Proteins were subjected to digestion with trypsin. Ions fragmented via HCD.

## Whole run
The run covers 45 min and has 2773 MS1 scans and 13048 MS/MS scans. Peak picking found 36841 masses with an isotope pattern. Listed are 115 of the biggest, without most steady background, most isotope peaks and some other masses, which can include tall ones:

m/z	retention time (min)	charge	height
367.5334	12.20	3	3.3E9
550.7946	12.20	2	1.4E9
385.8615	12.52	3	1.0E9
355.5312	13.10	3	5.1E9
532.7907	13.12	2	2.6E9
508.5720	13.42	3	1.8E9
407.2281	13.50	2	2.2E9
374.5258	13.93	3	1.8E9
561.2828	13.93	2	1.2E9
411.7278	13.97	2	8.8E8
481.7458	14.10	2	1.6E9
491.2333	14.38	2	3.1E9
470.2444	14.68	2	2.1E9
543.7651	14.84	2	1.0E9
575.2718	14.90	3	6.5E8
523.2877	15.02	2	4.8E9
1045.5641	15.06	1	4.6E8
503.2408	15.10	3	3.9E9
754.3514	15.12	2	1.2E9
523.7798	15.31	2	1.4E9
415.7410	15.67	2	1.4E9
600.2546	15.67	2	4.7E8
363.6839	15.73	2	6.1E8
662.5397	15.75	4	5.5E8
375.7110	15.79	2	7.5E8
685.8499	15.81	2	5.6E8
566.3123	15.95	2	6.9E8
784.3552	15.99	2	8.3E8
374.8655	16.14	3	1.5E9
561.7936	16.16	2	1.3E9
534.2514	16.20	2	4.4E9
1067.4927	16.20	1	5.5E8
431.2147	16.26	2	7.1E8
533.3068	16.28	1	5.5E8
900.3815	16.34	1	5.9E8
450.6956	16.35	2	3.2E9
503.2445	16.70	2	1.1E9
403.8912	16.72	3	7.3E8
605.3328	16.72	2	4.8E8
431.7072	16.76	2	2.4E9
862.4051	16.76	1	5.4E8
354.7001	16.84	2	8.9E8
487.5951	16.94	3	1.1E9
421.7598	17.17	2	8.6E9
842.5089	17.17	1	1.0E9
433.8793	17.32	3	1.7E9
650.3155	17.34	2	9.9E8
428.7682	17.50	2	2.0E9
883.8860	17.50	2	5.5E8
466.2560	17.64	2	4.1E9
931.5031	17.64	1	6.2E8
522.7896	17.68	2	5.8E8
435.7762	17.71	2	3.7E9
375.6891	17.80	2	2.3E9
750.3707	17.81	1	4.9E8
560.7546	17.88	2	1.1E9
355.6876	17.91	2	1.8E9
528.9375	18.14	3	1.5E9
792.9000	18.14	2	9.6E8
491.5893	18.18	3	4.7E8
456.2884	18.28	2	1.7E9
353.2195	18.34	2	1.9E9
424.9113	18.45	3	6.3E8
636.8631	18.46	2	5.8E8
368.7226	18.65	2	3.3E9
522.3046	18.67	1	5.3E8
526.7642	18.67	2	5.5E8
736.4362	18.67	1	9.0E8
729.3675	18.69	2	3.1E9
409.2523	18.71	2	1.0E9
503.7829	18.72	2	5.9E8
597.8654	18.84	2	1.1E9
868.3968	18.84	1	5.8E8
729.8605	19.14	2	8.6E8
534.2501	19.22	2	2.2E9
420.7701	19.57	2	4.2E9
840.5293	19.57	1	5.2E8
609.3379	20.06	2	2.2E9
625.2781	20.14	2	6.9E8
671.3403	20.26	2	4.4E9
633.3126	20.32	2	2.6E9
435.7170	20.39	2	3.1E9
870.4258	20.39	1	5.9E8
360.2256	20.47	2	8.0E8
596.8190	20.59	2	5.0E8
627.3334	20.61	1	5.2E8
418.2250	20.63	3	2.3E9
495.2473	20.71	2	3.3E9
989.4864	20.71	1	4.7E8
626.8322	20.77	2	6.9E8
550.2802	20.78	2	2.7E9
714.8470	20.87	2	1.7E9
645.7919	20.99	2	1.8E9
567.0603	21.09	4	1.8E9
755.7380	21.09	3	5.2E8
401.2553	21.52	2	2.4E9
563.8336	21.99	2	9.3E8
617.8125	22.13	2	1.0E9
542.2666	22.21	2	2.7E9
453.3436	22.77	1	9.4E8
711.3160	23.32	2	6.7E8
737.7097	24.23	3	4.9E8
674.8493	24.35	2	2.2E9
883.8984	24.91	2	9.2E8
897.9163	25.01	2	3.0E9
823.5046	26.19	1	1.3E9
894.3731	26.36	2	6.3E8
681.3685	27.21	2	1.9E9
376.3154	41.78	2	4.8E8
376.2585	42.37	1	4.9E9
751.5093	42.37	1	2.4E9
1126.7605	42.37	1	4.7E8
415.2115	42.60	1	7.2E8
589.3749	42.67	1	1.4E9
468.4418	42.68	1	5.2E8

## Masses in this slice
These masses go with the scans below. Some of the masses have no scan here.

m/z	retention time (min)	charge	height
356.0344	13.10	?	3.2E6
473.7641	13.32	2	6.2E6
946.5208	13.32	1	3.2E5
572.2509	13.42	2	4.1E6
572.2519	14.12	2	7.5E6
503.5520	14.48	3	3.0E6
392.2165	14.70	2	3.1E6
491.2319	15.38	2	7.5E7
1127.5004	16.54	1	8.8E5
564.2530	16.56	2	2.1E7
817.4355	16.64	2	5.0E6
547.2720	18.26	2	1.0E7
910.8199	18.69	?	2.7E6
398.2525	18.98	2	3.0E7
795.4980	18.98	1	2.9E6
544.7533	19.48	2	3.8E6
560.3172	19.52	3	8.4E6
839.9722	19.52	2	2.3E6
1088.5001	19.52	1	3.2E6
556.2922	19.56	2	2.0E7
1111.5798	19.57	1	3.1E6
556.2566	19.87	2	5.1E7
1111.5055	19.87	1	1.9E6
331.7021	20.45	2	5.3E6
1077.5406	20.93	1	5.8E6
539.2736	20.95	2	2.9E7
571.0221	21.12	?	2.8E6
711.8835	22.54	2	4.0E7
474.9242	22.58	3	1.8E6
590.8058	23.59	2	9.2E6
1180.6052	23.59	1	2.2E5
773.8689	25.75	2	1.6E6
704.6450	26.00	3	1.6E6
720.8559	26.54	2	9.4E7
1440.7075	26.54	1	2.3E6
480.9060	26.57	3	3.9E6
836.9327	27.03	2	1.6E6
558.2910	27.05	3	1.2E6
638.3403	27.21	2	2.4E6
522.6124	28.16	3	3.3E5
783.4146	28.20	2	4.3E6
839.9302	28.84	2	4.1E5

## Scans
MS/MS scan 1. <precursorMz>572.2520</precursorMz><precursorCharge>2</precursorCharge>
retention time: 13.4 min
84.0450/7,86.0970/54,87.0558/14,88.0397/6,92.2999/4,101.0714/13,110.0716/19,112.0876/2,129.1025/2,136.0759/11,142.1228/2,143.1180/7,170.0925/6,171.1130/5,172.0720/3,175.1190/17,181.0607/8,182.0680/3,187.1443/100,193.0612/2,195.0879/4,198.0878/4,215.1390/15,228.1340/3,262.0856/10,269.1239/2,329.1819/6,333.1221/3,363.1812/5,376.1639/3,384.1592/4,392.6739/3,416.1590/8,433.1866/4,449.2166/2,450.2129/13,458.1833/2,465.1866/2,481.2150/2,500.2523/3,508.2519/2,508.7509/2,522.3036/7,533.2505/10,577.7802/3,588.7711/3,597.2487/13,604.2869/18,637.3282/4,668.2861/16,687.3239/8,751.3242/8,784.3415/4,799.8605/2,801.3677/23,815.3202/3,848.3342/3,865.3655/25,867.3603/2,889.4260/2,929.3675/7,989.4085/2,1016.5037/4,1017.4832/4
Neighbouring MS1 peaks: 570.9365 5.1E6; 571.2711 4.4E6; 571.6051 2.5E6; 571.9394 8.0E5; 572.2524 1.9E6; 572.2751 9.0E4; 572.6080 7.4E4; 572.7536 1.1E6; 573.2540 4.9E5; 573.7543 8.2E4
First choice: TLNM[+15.9949]AM[+15.9949]SGMR
Estimated probability: 99%
Ion assignments:
y1 175.1190
y3 363.1812
y4 450.2129
y5 597.2487
y6 668.2861
y7 815.3202
y8 929.3675
y8++ 465.1866
b2 215.1390
b3 329.1819
y4-NH3 433.1866
y5-CH4SO 533.2505
y6-CH4SO 604.2869
y7-CH4SO 751.3242
y8-CH4SO 865.3655
a2 187.1443
LN internal 228.1340
NM[+15.9949] internal 262.0856
NM[+15.9949]A internal 333.1221
L/I immonium 86.0970
N immonium 87.0558
R-NH3 immonium 112.0876

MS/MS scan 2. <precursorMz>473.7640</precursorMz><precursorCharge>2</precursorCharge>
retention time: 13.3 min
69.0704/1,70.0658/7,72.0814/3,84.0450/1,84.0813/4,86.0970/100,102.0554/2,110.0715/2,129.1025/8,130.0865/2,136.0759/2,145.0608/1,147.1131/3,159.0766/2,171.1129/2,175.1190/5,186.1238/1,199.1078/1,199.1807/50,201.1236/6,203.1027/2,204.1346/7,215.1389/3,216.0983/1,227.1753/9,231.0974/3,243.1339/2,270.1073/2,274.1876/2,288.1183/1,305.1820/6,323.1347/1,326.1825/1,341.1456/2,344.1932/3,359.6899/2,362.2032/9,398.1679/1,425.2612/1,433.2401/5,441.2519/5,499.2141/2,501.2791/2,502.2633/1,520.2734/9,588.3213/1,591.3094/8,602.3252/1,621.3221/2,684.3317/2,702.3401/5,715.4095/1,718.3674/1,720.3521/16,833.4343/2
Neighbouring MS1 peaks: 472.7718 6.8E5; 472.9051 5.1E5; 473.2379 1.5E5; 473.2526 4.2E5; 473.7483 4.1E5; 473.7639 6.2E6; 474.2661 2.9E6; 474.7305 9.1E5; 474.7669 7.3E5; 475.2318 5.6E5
First choice: LIEASAGTGK
Estimated probability: 99%
Ion assignments:
y1 147.1131
y2 204.1346
y3 305.1820
y4 362.2032
y5 433.2401
y6 520.2734
y7 591.3094
y8 720.3521
y9 833.4343
b2 227.1753
y1-H2O 129.1025
y1-NH3 130.0865
y2-H2O 186.1238
y4-H2O 344.1932
y6-H2O 502.2633
y8-H2O 702.3401
a2 199.1807
AS internal 159.0766
IE-CO internal 215.1389
SAG internal 216.0983
IE internal 243.1339
EAS-H2O internal 270.1073
EAS internal 288.1183
E-H2O immonium 84.0450
K-NH3 immonium 84.0813
L/I immonium 86.0970
E immonium 102.0554

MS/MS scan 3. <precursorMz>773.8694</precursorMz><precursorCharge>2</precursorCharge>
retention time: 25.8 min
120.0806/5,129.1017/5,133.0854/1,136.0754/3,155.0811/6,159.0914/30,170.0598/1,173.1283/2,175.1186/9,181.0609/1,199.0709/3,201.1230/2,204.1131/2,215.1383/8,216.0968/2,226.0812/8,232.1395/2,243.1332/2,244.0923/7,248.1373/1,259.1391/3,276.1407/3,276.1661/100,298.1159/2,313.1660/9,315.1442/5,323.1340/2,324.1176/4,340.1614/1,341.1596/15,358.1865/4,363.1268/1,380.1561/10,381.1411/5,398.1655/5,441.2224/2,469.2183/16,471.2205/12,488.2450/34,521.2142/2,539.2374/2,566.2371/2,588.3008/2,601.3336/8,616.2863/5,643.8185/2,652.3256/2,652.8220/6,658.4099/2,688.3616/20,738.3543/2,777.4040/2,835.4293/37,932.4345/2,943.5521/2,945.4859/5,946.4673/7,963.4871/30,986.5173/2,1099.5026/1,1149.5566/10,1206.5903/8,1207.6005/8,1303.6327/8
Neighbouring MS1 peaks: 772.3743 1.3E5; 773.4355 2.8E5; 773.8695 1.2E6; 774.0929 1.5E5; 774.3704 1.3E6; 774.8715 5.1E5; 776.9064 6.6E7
First choice: ENPGWQFSIPDTR
Estimated probability: 99%
Ion assignments:
y1 175.1186
y2 276.1661
y4 488.2450
y5 601.3336
y6 688.3616
y7 835.4293
y8 963.4871
y9 1149.5566
y10 1206.5903
y11 1303.6327
y11++ 652.3256
b2 244.0923
b4 398.1655
y2-NH3 259.1391
y4-NH3 471.2205
y8-H2O 945.4859
y8-NH3 946.4673
b2-H2O 226.0812
b3-H2O 323.1340
b3-NH3 324.1176
b4-H2O 380.1561
b4-NH3 381.1411
b5-H2O 566.2371
a2 216.0968
PG internal 155.0811
SI-CO internal 173.1283
SI internal 201.1230
WQ internal 315.1442
PGW internal 341.1596
PGWQ internal 469.2183
PGWQF internal 616.2863
F immonium 120.0806
W immonium 159.0914
y10 isotope 1207.6005

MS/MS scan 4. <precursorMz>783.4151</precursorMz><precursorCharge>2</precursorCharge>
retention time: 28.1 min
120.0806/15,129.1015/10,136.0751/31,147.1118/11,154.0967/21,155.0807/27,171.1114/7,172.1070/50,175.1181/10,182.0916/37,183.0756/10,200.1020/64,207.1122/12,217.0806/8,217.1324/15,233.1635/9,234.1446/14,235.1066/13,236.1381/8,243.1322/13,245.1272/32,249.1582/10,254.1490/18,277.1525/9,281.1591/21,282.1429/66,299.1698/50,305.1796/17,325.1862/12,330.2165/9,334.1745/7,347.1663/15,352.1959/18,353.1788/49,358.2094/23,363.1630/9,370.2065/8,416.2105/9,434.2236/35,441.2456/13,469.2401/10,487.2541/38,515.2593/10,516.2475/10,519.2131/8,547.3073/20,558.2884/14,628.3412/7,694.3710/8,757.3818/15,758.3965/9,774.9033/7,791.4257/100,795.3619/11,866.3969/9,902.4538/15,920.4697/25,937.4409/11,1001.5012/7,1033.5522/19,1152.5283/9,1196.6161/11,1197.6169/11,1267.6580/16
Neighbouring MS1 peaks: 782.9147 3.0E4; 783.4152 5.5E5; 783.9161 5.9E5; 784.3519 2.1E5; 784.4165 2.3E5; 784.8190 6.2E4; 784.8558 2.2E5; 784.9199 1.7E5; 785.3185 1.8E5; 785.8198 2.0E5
First choice: QAVAYLEPFIEASK
Estimated probability: 99%
Ion assignments:
y1 147.1118
y2 234.1446
y3 305.1796
y4 434.2236
y5 547.3073
y6 694.3710
y7 791.4257
y8 920.4697
y9 1033.5522
y10 1196.6161
y11 1267.6580
b2 200.1020
b3 299.1698
b4 370.2065
y1-H2O 129.1015
y4-H2O 416.2105
y8-H2O 902.4538
b2-H2O 182.0916
b2-NH3 183.0756
b3-H2O 281.1591
b3-NH3 282.1429
b4-H2O 352.1959
b4-NH3 353.1788
b5-H2O 515.2593
b5-NH3 516.2475
b6-H2O 628.3412
b7-H2O 757.3818
b9-H2O 1001.5012
a2 172.1070
parent-NH3++ 774.9033
AV internal 171.1114
AY-CO internal 207.1122
PF-CO internal 217.1324
AY internal 235.1066
LE internal 243.1322
PF internal 245.1272
YL-CO internal 249.1582
YL internal 277.1525
VAY internal 334.1745
PFI internal 358.2094
LEPF internal 487.2541
PFIEA internal 558.2884
F immonium 120.0806
Y immonium 136.0751
y10 isotope 1197.6169

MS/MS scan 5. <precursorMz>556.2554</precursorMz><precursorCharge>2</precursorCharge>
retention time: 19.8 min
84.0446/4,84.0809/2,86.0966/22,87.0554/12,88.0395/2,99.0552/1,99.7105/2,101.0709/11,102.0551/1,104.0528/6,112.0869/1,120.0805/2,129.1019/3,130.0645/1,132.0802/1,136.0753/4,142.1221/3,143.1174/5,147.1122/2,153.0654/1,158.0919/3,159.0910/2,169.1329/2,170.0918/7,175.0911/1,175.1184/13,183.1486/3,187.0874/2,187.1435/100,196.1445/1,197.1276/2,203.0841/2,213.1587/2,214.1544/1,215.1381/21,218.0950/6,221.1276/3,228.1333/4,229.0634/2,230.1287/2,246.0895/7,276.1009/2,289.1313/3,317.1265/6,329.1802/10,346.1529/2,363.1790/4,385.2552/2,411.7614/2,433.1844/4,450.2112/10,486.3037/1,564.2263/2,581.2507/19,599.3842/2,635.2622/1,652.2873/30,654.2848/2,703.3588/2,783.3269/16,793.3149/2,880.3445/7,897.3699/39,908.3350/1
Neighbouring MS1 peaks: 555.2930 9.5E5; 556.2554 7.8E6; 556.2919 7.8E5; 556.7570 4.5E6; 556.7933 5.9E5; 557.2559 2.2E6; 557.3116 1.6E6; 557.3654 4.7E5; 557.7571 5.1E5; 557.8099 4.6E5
Relative to scan 1, this peptide measures about 31.99 Da lighter. Recurring here: scan 1's b2, b3, y1, y3 and y4. Shifted by that mass: that scan's y7 to 783.3269, y8 to 897.3699.
First choice: TLNMAMSGMR
Estimated probability: 99%
Ion assignments:
y1 175.1184
y3 363.1790
y4 450.2112
y5 581.2507
y6 652.2873
y7 783.3269
y8 897.3699
b2 215.1381
b3 329.1802
y1-NH3 158.0919
y2-NH3 289.1313
y3-NH3 346.1529
y4-NH3 433.1844
y5-NH3 564.2263
y6-NH3 635.2622
y8-NH3 880.3445
b2-H2O 197.1276
a2 187.1435
MA-CO internal 175.0911
MA internal 203.0841
NM-CO internal 218.0950
LN internal 228.1333
NM internal 246.0895
MSG internal 276.1009
NMA internal 317.1265
L/I immonium 86.0966
N immonium 87.0554
M immonium 104.0528
R-NH3 immonium 112.0869

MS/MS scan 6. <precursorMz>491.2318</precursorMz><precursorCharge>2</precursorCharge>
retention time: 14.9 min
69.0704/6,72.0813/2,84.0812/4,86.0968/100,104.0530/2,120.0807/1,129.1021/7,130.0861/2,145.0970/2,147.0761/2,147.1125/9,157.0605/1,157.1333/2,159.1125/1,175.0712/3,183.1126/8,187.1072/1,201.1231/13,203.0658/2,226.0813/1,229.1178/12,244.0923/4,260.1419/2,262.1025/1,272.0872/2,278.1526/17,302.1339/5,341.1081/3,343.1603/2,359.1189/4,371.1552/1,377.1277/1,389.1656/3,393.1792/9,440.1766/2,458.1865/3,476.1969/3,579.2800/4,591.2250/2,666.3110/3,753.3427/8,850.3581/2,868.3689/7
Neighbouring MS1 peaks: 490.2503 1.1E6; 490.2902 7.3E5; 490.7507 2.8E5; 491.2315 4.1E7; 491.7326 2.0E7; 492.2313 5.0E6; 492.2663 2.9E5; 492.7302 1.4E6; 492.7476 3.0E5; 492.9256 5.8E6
First choice: LDSM[+15.9949]VSEGK
Estimated probability: 99%
Ion assignments:
y1 147.1125
y5++ 260.1419
y6 666.3110
y7 753.3427
y8 868.3689
b2 229.1178
y1-H2O 129.1021
y1-NH3 130.0861
y2-NH3 187.1072
y8-H2O 850.3581
a2 201.1231
DS-CO internal 175.0712
DS internal 203.0658
V immonium 72.0813
K-NH3 immonium 84.0812
L/I immonium 86.0968
M immonium 104.0530

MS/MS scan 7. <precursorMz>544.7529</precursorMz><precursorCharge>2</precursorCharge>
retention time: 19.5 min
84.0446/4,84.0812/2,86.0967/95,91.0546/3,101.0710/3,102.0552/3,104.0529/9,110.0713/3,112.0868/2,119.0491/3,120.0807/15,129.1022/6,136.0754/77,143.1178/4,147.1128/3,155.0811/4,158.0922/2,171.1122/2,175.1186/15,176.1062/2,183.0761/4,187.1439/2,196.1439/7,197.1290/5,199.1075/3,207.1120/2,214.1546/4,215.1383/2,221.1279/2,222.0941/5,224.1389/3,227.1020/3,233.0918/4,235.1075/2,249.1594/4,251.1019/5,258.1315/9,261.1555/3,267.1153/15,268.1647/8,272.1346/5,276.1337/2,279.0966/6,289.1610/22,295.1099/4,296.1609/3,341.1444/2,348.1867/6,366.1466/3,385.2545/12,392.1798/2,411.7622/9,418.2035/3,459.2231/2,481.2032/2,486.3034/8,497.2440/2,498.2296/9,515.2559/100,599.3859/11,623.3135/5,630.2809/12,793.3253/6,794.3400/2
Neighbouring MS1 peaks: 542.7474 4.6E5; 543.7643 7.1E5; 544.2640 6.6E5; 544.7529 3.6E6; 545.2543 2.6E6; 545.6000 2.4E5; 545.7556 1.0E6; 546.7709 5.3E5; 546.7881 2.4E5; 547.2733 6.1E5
First choice: [-17.0265]-QAIYDPENR
Estimated probability: 99%
Ion assignments:
y1 175.1186
y2 289.1610
y3 418.2035
y4 515.2559
y4++ 258.1315
y5 630.2809
b2 183.0761
b3 296.1609
b4 459.2231
y1-NH3 158.0922
y2-NH3 272.1346
y4-H2O 497.2440
y4-NH3 498.2296
a1 84.0446
a2 155.0811
a3 268.1647
PE-CO internal 199.1075
PE internal 227.1020
YD-CO internal 251.1019
YD internal 279.0966
PEN internal 341.1444
IYD internal 392.1798
L/I immonium 86.0967
Q immonium 101.0710
E immonium 102.0552
R-NH3 immonium 112.0868
Y immonium 136.0754

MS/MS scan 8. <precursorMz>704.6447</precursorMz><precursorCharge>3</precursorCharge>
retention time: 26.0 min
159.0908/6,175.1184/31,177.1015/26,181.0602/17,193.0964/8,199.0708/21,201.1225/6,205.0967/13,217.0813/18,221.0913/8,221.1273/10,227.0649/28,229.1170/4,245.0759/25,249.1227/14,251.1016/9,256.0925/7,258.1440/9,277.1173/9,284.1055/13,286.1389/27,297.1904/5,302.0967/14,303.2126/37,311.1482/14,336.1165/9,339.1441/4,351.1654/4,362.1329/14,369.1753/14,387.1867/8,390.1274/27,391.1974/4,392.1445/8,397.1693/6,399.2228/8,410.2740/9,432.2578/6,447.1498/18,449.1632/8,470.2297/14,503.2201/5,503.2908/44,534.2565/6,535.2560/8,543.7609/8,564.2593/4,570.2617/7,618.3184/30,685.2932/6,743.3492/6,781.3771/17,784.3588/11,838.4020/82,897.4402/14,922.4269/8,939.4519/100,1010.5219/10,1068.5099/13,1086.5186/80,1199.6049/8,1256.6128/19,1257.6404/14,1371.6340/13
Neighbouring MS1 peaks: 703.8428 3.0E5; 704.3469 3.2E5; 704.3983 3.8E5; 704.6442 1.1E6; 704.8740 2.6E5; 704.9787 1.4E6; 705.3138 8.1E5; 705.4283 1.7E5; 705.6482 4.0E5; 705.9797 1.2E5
First choice: EDYGFEDGLFTGYDAEKR
Estimated probability: 99%
Ion assignments:
y1 175.1184
y2 303.2126
y3 432.2578
y4 503.2908
y5 618.3184
y6 781.3771
y6++ 391.1974
y7 838.4020
y8 939.4519
y8++ 470.2297
y9 1086.5186
y9++ 543.7609
y10 1199.6049
y11 1256.6128
y12 1371.6340
b2 245.0759
y8-NH3 922.4269
y9-H2O 1068.5099
y9-NH3++ 535.2560
b2-H2O 227.0649
b3-H2O 390.1274
b4-H2O 447.1498
a2 217.0813
GF-CO internal 177.1015
YG-CO internal 193.0964
GF internal 205.0967
YG internal 221.0913
FT-CO internal 221.1273
FT internal 249.1227
EK internal 258.1440
FE internal 277.1173
EDG internal 302.0967
DYG internal 336.1165
FED internal 392.1445
GFED internal 449.1632
Probably mixed in: DLGLLIVDEEHR [z=2] - b2 229.1170, b3 286.1389, b4 399.2228, y4 570.2617, y6 784.3588, y7 897.4402, y8 1010.5219

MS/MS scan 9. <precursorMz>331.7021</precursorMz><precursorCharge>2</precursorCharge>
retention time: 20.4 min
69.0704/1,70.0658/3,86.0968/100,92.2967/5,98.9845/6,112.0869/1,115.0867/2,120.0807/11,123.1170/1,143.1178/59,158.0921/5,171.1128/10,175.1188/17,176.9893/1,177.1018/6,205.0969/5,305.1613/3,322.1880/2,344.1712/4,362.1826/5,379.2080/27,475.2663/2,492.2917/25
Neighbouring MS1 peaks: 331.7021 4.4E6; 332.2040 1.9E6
First choice: no peptide assigned

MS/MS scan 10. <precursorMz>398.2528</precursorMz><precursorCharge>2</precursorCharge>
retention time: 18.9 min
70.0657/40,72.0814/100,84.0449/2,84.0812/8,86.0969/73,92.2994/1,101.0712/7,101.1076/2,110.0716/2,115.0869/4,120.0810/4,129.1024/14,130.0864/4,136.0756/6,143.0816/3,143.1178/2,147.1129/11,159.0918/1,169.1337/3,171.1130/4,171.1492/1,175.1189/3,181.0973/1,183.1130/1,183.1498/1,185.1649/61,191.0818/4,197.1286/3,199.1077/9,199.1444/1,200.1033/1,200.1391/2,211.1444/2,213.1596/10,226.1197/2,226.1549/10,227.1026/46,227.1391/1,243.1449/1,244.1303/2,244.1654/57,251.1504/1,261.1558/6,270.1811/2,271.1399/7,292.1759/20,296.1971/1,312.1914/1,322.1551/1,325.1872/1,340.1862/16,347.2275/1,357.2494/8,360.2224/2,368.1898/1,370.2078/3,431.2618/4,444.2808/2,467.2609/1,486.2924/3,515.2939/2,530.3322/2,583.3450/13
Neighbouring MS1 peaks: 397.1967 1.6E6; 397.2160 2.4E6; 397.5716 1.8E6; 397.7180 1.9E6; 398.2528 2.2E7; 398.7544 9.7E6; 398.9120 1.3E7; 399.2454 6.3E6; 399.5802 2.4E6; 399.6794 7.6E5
First choice: VLPEIPK
Estimated probability: 95%
Ion assignments:
y1 147.1129
y2 244.1654
y3 357.2494
y4 486.2924
y5 583.3450
y5++ 292.1759
b2 213.1596
y1-H2O 129.1024
y1-NH3 130.0864
y2-H2O 226.1549
y2-NH3 227.1391
a2 185.1649
LP-CO internal 183.1498
PE-CO internal 199.1077
LP internal 211.1444
PE internal 227.1026
LPE internal 340.1862
P immonium 70.0657
V immonium 72.0814
E-H2O immonium 84.0449
K-NH3 immonium 84.0812
L/I immonium 86.0969
K immonium 101.1076
Probably mixed in: AAQVPVVVAVNK [z=3] - b2 143.0816, y2 261.1558, b3 271.1399, y3 360.2224, b4 370.2078, y4 431.2618, b5 467.2609, y5 530.3322

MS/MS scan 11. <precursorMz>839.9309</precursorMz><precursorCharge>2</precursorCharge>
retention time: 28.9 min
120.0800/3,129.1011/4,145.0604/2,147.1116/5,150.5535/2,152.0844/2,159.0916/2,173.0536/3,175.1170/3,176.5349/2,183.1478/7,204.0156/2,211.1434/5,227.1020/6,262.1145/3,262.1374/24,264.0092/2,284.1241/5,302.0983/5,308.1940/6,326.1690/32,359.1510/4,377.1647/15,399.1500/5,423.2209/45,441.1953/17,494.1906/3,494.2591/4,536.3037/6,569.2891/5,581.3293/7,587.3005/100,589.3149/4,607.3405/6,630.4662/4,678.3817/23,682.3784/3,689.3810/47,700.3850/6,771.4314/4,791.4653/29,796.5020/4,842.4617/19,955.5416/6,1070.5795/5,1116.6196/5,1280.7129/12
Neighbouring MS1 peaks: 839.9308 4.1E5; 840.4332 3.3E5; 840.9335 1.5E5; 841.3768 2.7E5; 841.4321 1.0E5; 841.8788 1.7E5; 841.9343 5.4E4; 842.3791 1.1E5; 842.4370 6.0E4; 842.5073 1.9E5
First choice: N[+0.9840]GEPPLDIAAIPLDDK
Estimated probability: 98%
Ion assignments:
y1 147.1116
y2 262.1374
y3 377.1647
y5 587.3005
y6 700.3850
y7 771.4314
y8 842.4617
y9 955.5416
y10 1070.5795
y12 1280.7129
y13++ 689.3810
b2 173.0536
b3 302.0983
b4 399.1500
y1-H2O 129.1011
y3-H2O 359.1510
y5-H2O 569.2891
y6-H2O 682.3784
a2 145.0604
PL-CO internal 183.1478
PL internal 211.1434
EP internal 227.1020
GEP internal 284.1241
PPL internal 308.1940
PLD internal 326.1690
PPLD internal 423.2209
PLDD internal 441.1953
PPLDI internal 536.3037
PLDIAA internal 581.3293
PPLDIA internal 607.3405

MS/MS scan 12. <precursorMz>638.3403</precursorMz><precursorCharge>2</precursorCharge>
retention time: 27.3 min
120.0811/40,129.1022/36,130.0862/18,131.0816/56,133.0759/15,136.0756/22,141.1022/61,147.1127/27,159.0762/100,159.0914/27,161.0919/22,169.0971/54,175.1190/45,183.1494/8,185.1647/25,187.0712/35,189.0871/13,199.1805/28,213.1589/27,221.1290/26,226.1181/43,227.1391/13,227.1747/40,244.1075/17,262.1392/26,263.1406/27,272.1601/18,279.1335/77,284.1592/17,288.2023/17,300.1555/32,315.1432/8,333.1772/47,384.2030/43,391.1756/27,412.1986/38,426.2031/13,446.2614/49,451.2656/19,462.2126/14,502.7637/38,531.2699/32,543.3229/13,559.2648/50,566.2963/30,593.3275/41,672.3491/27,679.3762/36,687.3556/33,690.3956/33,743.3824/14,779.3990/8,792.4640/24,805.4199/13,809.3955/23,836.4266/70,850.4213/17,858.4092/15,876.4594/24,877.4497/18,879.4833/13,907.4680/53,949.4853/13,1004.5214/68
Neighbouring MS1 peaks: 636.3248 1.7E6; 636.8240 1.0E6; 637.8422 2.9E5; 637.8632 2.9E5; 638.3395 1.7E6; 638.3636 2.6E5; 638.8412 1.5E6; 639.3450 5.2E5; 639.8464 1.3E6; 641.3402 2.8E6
First choice: SALPAGWFIADK
Estimated probability: 99%
Ion assignments:
y1 147.1127
y2 262.1392
y3 333.1772
y4 446.2614
y5 593.3275
y6 779.3990
y7 836.4266
y8 907.4680
y9 1004.5214
y9++ 502.7637
b2 159.0762
b3 272.1601
y1-H2O 129.1022
y1-NH3 130.0862
a2 131.0816
PAG internal 226.1181
AGW internal 315.1432
GWF internal 391.1756
PAGW internal 412.1986
AGWF internal 462.2126
PAGWF internal 559.2648
PAGWFI internal 672.3491
F immonium 120.0811
W immonium 159.0914
Probably mixed in: DALVADFPGLTR [z=2] - y1 175.1190, b2 187.0712, b3 300.1555, y5 543.3229, y6 690.3956, y7 805.4199, y8 876.4594

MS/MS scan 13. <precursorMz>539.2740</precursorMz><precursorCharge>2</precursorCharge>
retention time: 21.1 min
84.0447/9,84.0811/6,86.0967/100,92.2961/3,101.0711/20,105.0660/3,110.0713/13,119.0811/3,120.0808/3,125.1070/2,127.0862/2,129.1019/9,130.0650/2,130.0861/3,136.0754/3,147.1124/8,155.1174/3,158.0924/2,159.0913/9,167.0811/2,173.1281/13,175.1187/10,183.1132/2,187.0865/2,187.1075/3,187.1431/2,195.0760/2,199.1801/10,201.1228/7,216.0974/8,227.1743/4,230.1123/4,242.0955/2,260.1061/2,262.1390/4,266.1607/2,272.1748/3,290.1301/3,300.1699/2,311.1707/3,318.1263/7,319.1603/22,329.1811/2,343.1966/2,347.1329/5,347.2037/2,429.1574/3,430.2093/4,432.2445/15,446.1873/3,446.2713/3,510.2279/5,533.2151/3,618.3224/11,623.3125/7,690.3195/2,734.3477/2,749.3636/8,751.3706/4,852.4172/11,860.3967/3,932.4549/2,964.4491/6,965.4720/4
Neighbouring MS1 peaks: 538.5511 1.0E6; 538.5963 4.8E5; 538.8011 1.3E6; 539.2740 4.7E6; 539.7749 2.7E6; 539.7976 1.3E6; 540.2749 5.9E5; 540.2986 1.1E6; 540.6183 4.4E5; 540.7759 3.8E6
First choice: LSQMWIGDK
Estimated probability: 99%
Ion assignments:
y1 147.1124
y2 262.1390
y3 319.1603
y4 432.2445
y5 618.3224
y6 749.3636
y8 964.4491
b2 201.1228
b3 329.1811
y1-H2O 129.1019
y1-NH3 130.0861
y7-NH3 860.3967
y7-H2O++ 430.2093
b2-H2O 183.1132
b3-H2O 311.1707
a2 173.1281
SQ internal 216.0974
QM internal 260.1061
WI-CO internal 272.1748
MW-CO internal 290.1301
WI internal 300.1699
MW internal 318.1263
QMW internal 446.1873
SQMW internal 533.2151
Q-NH3 immonium 84.0447
K-NH3 immonium 84.0811
L/I immonium 86.0967
Q immonium 101.0711
W immonium 159.0913

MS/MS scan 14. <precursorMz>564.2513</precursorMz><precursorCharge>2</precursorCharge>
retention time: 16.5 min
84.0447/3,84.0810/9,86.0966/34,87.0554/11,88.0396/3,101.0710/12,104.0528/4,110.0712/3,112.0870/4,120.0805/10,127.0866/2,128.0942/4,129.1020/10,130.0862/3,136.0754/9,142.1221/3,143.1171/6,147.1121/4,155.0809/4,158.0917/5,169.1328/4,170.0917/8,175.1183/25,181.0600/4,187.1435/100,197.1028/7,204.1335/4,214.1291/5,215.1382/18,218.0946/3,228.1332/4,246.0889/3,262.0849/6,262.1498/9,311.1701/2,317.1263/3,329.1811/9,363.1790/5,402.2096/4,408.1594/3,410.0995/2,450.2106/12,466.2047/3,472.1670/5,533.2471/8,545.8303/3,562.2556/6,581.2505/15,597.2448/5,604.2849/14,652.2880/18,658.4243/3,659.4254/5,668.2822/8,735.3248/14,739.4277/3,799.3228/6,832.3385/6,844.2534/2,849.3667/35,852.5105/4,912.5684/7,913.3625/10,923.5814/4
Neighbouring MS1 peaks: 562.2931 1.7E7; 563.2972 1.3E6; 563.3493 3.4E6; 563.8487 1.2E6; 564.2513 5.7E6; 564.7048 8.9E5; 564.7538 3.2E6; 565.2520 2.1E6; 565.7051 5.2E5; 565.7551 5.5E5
Compared with scan 1, the neutral mass is about 16.00 Da lighter. The peaks in common include that scan's b2, b3, y1, y3 and y4. Shifted by that mass: that scan's y5 to 581.2505, y6 to 652.2880, y7 to 799.3228, y8 to 913.3625.
First choice: TLNM[+15.9949]AMSGMR
Estimated probability: 90%
Runners-up: TLNMAM[+15.9949]SGMR [5%]
The site of the modification is ambiguous.
Ion assignments (best match):
y1 175.1183
y3 363.1790
y4 450.2106
y5 581.2505
y6 652.2880
y7 799.3228
y8 913.3625
b2 215.1382
b3 329.1811
y1-NH3 158.0917
y7-CH4SO 735.3248
y8-CH4SO 849.3667
b3-H2O 311.1701
a2 187.1435
LN internal 228.1332
NM[+15.9949] internal 262.0849
L/I immonium 86.0966
N immonium 87.0554
M immonium 104.0528
R-NH3 immonium 112.0870

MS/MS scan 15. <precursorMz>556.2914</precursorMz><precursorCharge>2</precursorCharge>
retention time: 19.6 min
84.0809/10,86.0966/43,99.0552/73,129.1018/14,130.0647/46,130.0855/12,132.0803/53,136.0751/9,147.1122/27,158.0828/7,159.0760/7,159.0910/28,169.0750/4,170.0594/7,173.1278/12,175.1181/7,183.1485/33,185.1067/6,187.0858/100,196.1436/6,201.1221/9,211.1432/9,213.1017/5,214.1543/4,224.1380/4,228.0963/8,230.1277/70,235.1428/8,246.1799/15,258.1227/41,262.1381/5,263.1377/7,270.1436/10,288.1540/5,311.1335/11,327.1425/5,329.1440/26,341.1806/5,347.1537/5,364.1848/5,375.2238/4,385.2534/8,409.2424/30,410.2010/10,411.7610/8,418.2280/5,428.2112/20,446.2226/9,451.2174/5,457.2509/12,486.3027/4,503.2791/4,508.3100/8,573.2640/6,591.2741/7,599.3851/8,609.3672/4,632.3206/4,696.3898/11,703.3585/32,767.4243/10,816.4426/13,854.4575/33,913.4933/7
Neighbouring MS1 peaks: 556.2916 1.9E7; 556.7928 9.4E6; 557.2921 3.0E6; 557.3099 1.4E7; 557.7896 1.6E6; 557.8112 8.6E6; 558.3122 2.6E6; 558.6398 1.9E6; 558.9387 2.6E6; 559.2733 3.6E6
First choice: AWSASTVYVK
Estimated probability: 99%
Ion assignments:
y1 147.1122
y2 246.1799
y3 409.2424
y4 508.3100
y6 696.3898
y7 767.4243
y8 854.4575
b2 258.1227
y1-H2O 129.1018
y1-NH3 130.0855
b3-H2O 327.1425
a2 230.1277
STV-H2O internal 270.1436
STV internal 288.1540
SAST internal 347.1537
TVY internal 364.1848
STVY internal 451.2174
K-NH3 immonium 84.0809
Y immonium 136.0751
W immonium 159.0910

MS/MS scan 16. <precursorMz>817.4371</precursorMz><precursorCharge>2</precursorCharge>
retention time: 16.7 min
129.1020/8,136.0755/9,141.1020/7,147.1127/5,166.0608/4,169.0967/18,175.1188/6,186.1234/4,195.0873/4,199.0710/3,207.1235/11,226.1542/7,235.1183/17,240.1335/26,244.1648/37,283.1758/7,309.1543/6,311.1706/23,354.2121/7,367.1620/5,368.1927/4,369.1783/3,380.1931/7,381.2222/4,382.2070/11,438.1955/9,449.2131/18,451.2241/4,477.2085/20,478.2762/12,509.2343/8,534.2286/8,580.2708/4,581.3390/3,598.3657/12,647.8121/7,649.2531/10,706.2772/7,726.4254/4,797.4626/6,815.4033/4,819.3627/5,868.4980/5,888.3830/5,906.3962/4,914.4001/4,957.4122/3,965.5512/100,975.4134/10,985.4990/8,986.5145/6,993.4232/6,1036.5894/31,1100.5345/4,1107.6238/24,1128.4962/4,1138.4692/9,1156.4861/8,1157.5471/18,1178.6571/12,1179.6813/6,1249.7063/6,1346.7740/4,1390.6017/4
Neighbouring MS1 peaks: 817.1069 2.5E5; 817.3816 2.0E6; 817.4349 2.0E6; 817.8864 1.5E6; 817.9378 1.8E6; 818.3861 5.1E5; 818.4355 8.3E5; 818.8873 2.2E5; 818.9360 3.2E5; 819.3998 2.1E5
First choice: ESAPAAAAPAAQPALAAR
Estimated probability: 99%
Ion assignments:
y1 175.1188
y6 598.3657
y7 726.4254
y8 797.4626
y9 868.4980
y10 965.5512
y11 1036.5894
y12 1107.6238
y13 1178.6571
y14 1249.7063
y6-NH3 581.3390
b2-H2O 199.0710
b4-H2O 367.1620
b5-H2O 438.1955
b6-H2O 509.2343
b7-H2O 580.2708
APA internal 240.1335
APAA internal 311.1706
PAAQ internal 368.1927
PAAAA internal 382.2070

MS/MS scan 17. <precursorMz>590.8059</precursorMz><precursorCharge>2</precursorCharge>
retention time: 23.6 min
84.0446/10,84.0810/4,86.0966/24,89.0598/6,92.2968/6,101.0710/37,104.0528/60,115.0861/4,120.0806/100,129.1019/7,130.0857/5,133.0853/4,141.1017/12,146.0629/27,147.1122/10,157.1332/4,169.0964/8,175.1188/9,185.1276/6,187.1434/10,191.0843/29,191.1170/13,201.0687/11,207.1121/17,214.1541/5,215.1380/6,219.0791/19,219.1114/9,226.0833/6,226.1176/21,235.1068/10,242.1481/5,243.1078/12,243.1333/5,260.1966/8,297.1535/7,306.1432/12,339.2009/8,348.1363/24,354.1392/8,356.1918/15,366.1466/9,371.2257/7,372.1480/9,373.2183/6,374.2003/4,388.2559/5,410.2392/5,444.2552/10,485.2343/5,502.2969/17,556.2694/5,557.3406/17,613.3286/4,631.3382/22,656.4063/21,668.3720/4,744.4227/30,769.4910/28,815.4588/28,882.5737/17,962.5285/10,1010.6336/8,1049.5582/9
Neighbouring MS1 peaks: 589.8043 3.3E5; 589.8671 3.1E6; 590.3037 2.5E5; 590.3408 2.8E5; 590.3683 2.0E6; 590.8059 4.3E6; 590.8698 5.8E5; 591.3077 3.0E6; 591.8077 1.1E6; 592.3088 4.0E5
First choice: MSFALENQLK
Estimated probability: 99%
Ion assignments:
y1 147.1122
y2 260.1966
y3 388.2559
y4 502.2969
y5 631.3382
y6 744.4227
y7 815.4588
y8 962.5285
y9 1049.5582
b2 219.0791
b3 366.1466
y1-H2O 129.1019
y1-NH3 130.0857
y3-NH3 371.2257
y5-H2O 613.3286
b2-H2O 201.0687
b3-H2O 348.1363
a2 191.0843
AL-CO internal 157.1332
AL internal 185.1276
FA-CO internal 191.1170
SF-CO internal 207.1121
QL-CO internal 214.1541
LE-CO internal 215.1380
FA internal 219.1114
SF internal 235.1068
QL internal 242.1481
NQ internal 243.1078
LE internal 243.1333
SFA internal 306.1432
ENQ-H2O internal 354.1392
NQL internal 356.1918
ENQ internal 372.1480
LENQ internal 485.2343
E-H2O immonium 84.0446
K-NH3 immonium 84.0810
L/I immonium 86.0966
Q immonium 101.0710
M immonium 104.0528
F immonium 120.0806
Probably mixed in: APQILVLAPTR [z=2] - b2 169.0964, y1 175.1188, b3 297.1535, y3 373.2183, b4 410.2392, y4 444.2552, y5 557.3406, y6 656.4063, y7 769.4910, y8 882.5737, y9 1010.6336

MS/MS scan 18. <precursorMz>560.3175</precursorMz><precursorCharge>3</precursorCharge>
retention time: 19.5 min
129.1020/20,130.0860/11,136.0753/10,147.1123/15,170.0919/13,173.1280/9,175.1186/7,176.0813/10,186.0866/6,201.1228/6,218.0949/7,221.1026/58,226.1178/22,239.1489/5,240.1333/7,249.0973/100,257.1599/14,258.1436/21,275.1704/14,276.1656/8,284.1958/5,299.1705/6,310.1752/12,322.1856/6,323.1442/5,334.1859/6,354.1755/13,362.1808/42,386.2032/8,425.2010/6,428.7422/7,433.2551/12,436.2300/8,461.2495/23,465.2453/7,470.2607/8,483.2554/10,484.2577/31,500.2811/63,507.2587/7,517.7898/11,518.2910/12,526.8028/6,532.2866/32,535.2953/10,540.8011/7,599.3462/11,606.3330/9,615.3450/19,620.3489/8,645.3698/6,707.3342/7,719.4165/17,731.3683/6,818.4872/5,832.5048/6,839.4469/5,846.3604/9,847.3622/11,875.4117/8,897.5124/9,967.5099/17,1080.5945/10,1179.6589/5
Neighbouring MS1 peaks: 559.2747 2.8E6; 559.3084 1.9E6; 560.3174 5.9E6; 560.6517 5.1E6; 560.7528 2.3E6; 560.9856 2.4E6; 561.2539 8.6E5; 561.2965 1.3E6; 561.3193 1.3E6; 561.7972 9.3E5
First choice: [-17.0265]-QHLVALHGQIVPQQK
Estimated probability: 99%
Ion assignments:
y1 147.1123
y2 275.1704
y4 500.2811
y5 599.3462
y8 897.5124
y9++ 517.7898
b2 249.0973
b3 362.1808
b4 461.2495
b5 532.2866
b6 645.3698
b8 839.4469
b9 967.5099
b9++ 484.2577
b10 1080.5945
b10++ 540.8011
b11 1179.6589
y1-H2O 129.1020
y1-NH3 130.0860
y2-H2O 257.1599
y2-NH3 258.1436
y3-NH3 386.2032
y4-NH3 483.2554
a2 221.1026
a3 334.1859
a4 433.2551
GQ internal 186.0866
PQ internal 226.1178
LVA internal 284.1958
GQI internal 299.1705
ALH internal 322.1856
HGQ internal 323.1442
PQQ internal 354.1755
LHGQ internal 436.2300
y9++ isotope 518.2910

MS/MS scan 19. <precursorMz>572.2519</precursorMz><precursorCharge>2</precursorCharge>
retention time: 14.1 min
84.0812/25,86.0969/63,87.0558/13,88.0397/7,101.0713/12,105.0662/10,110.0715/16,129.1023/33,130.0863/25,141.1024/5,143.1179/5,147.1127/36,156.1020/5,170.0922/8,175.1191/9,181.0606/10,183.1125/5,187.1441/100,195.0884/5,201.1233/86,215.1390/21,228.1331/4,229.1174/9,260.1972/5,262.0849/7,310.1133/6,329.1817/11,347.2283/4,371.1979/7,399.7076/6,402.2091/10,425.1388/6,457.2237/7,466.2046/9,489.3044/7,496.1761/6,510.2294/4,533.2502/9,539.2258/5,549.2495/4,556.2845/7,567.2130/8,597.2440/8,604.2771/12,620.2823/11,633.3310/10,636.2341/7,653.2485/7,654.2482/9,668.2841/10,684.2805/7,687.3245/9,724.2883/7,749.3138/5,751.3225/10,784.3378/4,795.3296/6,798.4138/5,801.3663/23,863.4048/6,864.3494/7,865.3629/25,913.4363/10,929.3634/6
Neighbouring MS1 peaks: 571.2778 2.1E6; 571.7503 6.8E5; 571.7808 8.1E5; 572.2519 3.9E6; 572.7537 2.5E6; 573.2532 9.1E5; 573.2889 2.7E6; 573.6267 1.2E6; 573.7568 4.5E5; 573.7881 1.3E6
The same precursor as scan 1. A modification may sit on another residue here, which would move the fragments between the two sites. Recurring here: that scan's b2, b3, y1, y5, y6 and y8.
First choice: TLNM[+15.9949]AMSGM[+15.9949]R
Estimated probability: 80%
Runners-up: TLNM[+15.9949]AM[+15.9949]SGMR [10%]; TLNMAM[+15.9949]SGM[+15.9949]R [5%]
The site of the modification is ambiguous.
Ion assignments (best match):
y1 175.1191
y4 466.2046
y5 597.2440
y6 668.2841
y8 929.3634
b2 215.1390
b3 329.1817
y4-CH4SO 402.2091
y5-CH4SO 533.2502
y7-CH4SO 751.3225
y8-CH4SO 865.3629
a2 187.1441
L/I immonium 86.0969
N immonium 87.0558
Probably mixed in: DIDGHDAASIK [z=2] - y1 147.1127, b2 229.1174, y2 260.1972, y3 347.2283, y5 489.3044, b6 653.2485, b7 724.2883, b8 795.3296, y8 798.4138, y9 913.4363

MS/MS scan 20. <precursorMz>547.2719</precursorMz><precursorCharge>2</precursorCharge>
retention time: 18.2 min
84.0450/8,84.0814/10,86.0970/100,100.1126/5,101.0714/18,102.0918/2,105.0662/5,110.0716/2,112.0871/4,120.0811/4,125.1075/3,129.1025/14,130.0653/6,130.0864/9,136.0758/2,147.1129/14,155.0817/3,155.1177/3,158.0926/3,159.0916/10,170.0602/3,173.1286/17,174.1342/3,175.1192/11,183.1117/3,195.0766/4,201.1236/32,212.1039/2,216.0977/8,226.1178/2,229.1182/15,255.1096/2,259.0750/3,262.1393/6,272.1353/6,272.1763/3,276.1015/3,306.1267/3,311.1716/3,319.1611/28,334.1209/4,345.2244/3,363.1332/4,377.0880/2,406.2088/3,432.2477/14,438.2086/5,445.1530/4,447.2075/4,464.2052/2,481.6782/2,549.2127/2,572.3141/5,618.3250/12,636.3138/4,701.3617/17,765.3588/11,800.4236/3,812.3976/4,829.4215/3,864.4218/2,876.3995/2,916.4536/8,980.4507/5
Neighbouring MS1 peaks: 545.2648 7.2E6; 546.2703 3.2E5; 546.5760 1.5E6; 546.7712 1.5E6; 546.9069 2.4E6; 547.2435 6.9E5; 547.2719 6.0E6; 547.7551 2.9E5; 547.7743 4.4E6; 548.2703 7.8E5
Against scan 13, this peptide measures about 16.00 Da heavier. The peaks in common include that scan's b2, y1, y2, y3, y4 and y5. Moved by the same mass: scan 13's y6 to 765.3588, y8 to 980.4507.
First choice: LSQM[+15.9949]WIGDK
Estimated probability: 99%
Ion assignments:
y1 147.1129
y2 262.1393
y3 319.1611
y4 432.2477
y5 618.3250
y6 765.3588
y8 980.4507
b2 201.1236
y1-H2O 129.1025
y1-NH3 130.0864
y6-CH4SO 701.3617
y7-CH4SO 829.4215
y7-NH3 876.3995
y7-H2O++ 438.2086
y8-CH4SO 916.4536
b2-H2O 183.1117
b3-H2O 311.1716
a2 173.1286
SQ internal 216.0977
QM[+15.9949] internal 276.1015
M[+15.9949]W-CO internal 306.1267
M[+15.9949]W internal 334.1209
SQM[+15.9949] internal 363.1332
M[+15.9949]WI internal 447.2075
SQM[+15.9949]W internal 549.2127
Q-NH3 immonium 84.0450
K-NH3 immonium 84.0814
L/I immonium 86.0970
Q immonium 101.0714
W immonium 159.0916
a2 isotope 174.1342

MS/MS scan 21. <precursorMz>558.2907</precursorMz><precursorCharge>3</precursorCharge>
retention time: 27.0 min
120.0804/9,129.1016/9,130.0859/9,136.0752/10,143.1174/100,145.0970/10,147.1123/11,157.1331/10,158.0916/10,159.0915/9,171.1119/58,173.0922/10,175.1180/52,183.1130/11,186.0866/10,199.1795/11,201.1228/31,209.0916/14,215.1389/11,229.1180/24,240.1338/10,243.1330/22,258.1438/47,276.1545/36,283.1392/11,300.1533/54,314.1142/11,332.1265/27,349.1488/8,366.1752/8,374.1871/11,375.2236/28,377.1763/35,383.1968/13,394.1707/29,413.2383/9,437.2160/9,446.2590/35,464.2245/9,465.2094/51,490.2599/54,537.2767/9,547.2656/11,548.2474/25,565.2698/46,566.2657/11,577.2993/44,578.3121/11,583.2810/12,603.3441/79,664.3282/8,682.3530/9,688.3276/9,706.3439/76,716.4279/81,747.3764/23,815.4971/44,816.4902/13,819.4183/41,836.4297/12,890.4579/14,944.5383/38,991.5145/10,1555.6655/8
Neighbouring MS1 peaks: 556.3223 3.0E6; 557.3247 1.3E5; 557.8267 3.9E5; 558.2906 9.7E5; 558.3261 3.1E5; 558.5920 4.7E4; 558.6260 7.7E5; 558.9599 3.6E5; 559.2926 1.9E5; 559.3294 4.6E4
First choice: QPANATVTAIEMAVEK
Estimated probability: 99%
Ion assignments:
y1 147.1123
y2 276.1545
y3 375.2236
y4 446.2590
y5 577.2993
y6 706.3439
y7 819.4183
y8 890.4579
y9 991.5145
b6 583.2810
b7 682.3530
y1-H2O 129.1016
y1-NH3 130.0859
y2-H2O 258.1438
y6-H2O 688.3276
y8-NH3++ 437.2160
y10-NH3++ 537.2767
b2-NH3 209.0916
b4-NH3 394.1707
b5-H2O 464.2245
b5-NH3 465.2094
b6-H2O 565.2698
b6-NH3 566.2657
b7-H2O 664.3282
b9-H2O 836.4297
PAN internal 283.1392
EMA-H2O internal 314.1142
EMA internal 332.1265
Probably mixed in: GIEVLLLSDR [z=2] - b2 171.1119, y1 175.1180, b3 300.1533, y3 377.1763, y4 490.2599, y5 603.3441, y6 716.4279, y7 815.4971, y8 944.5383

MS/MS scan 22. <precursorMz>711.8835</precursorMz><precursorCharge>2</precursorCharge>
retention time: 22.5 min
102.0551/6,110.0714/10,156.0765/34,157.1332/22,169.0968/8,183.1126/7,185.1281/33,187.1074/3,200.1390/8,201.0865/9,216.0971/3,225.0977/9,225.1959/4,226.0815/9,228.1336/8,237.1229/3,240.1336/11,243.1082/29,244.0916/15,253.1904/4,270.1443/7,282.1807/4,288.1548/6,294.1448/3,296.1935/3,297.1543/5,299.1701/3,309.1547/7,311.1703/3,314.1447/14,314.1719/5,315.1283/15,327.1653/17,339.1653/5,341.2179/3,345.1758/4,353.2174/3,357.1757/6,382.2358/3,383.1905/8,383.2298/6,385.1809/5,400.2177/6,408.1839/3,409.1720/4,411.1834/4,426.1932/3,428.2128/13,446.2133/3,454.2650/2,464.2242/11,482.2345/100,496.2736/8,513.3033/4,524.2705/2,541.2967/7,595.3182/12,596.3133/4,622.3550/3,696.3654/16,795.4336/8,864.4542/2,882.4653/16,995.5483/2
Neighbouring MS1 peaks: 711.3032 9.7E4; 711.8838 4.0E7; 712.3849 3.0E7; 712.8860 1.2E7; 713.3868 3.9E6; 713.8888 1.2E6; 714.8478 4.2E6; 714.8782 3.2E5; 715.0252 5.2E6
First choice: LAENLSVTLPAASH
Estimated probability: 99%
Ion assignments:
y1 156.0765
y2 243.1082
y3 314.1447
y4 385.1809
y5 482.2345
y6 595.3182
y7 696.3654
y8 795.4336
y9 882.4653
y10 995.5483
b2 185.1281
b3 314.1719
b4 428.2128
b5 541.2967
y2-H2O 225.0977
y5-H2O 464.2242
y9-H2O 864.4542
b4-NH3 411.1834
b5-NH3 524.2705
a2 157.1332
a4 400.2177
a5 513.3033
PA internal 169.0968
SV internal 187.1074
NL-CO internal 200.1390
AE internal 201.0865
EN-CO internal 216.0971
EN-H2O internal 226.0815
NL internal 228.1336
PAA internal 240.1336
EN internal 244.0916
SVT-H2O internal 270.1443
LPA internal 282.1807
SVT internal 288.1548
AEN internal 315.1283
PAAS internal 327.1653
ENL-H2O internal 339.1653
LPAA internal 353.2174
ENL internal 357.1757
TLPA internal 383.2298
E immonium 102.0551
H immonium 110.0714

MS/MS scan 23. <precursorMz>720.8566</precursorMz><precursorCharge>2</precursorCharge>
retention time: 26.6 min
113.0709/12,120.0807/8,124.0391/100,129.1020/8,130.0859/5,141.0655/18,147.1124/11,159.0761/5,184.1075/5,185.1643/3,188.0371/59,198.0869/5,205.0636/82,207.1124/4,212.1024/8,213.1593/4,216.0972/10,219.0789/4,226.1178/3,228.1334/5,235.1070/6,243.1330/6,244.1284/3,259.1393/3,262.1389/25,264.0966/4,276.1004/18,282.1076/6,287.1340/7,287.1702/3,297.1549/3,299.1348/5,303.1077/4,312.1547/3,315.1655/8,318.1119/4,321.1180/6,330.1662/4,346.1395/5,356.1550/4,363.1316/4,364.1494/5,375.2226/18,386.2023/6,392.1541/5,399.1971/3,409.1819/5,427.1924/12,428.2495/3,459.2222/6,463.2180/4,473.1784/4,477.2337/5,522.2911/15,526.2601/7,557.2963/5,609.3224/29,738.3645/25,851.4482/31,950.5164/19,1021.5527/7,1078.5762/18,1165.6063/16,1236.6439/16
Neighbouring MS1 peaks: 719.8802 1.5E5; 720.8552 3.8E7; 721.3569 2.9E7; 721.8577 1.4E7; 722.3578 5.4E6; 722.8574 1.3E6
First choice: GM[+15.9949]ASGAVIESFLDK
Estimated probability: 99%
Ion assignments:
y1 147.1124
y2 262.1389
y3 375.2226
y4 522.2911
y5 609.3224
y6 738.3645
y7 851.4482
y8 950.5164
y9 1021.5527
y10 1078.5762
y11 1165.6063
y12 1236.6439
b2 205.0636
b3 276.1004
b4 363.1316
y1-H2O 129.1020
y1-NH3 130.0859
y2-H2O 244.1284
b2-CH4SO 141.0655
b3-CH4SO 212.1024
b4-CH4SO 299.1348
b5-CH4SO 356.1550
b6-CH4SO 427.1924
b6-H2O 473.1784
b7-CH4SO 526.2601
AS internal 159.0761
VI-CO internal 185.1643
ASG-H2O internal 198.0869
SF-CO internal 207.1124
VI internal 213.1593
ASG internal 216.0972
M[+15.9949]A internal 219.0789
GAV internal 228.1334
SF internal 235.1070
IE internal 243.1330
ASGA internal 287.1340
IES-H2O internal 312.1547
SGAV internal 315.1655
IES internal 330.1662
ESF-H2O internal 346.1395
ESF internal 364.1494
SFLD internal 463.2180
IESF internal 477.2337
F immonium 120.0807

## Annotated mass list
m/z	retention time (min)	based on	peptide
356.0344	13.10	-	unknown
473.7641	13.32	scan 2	LIEASAGTGK
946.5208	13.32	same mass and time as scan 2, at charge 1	LIEASAGTGK
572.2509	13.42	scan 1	TLNM[+15.9949]AM[+15.9949]SGMR
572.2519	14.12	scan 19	TLNM[+15.9949]AMSGM[+15.9949]R (site uncertain)
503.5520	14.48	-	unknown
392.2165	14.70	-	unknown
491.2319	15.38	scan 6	LDSM[+15.9949]VSEGK
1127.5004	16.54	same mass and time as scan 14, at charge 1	TLNM[+15.9949]AMSGMR (site uncertain)
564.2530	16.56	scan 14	TLNM[+15.9949]AMSGMR (site uncertain)
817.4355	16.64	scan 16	ESAPAAAAPAAQPALAAR
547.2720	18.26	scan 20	LSQM[+15.9949]WIGDK
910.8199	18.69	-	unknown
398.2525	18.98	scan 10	VLPEIPK
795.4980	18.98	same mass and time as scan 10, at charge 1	VLPEIPK
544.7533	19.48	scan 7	[-17.0265]-QAIYDPENR
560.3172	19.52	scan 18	[-17.0265]-QHLVALHGQIVPQQK
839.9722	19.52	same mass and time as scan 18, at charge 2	[-17.0265]-QHLVALHGQIVPQQK
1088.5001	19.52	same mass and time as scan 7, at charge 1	[-17.0265]-QAIYDPENR
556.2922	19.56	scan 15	AWSASTVYVK
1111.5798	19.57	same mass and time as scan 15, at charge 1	AWSASTVYVK
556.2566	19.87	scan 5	TLNMAMSGMR
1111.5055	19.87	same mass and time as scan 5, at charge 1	TLNMAMSGMR
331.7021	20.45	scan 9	unknown
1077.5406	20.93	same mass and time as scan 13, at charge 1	LSQMWIGDK
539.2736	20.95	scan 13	LSQMWIGDK
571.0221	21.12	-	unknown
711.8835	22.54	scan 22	LAENLSVTLPAASH
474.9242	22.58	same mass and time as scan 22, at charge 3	LAENLSVTLPAASH
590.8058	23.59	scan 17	MSFALENQLK
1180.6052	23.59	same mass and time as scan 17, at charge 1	MSFALENQLK
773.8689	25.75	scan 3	ENPGWQFSIPDTR
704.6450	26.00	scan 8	EDYGFEDGLFTGYDAEKR
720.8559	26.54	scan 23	GM[+15.9949]ASGAVIESFLDK
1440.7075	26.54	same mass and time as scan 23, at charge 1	GM[+15.9949]ASGAVIESFLDK
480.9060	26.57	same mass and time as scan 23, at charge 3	GM[+15.9949]ASGAVIESFLDK
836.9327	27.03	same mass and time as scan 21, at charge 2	QPANATVTAIEMAVEK
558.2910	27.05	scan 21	QPANATVTAIEMAVEK
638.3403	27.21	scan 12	SALPAGWFIADK
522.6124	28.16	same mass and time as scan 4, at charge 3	QAVAYLEPFIEASK
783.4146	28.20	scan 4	QAVAYLEPFIEASK
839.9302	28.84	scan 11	N[+0.9840]GEPPLDIAAIPLDDK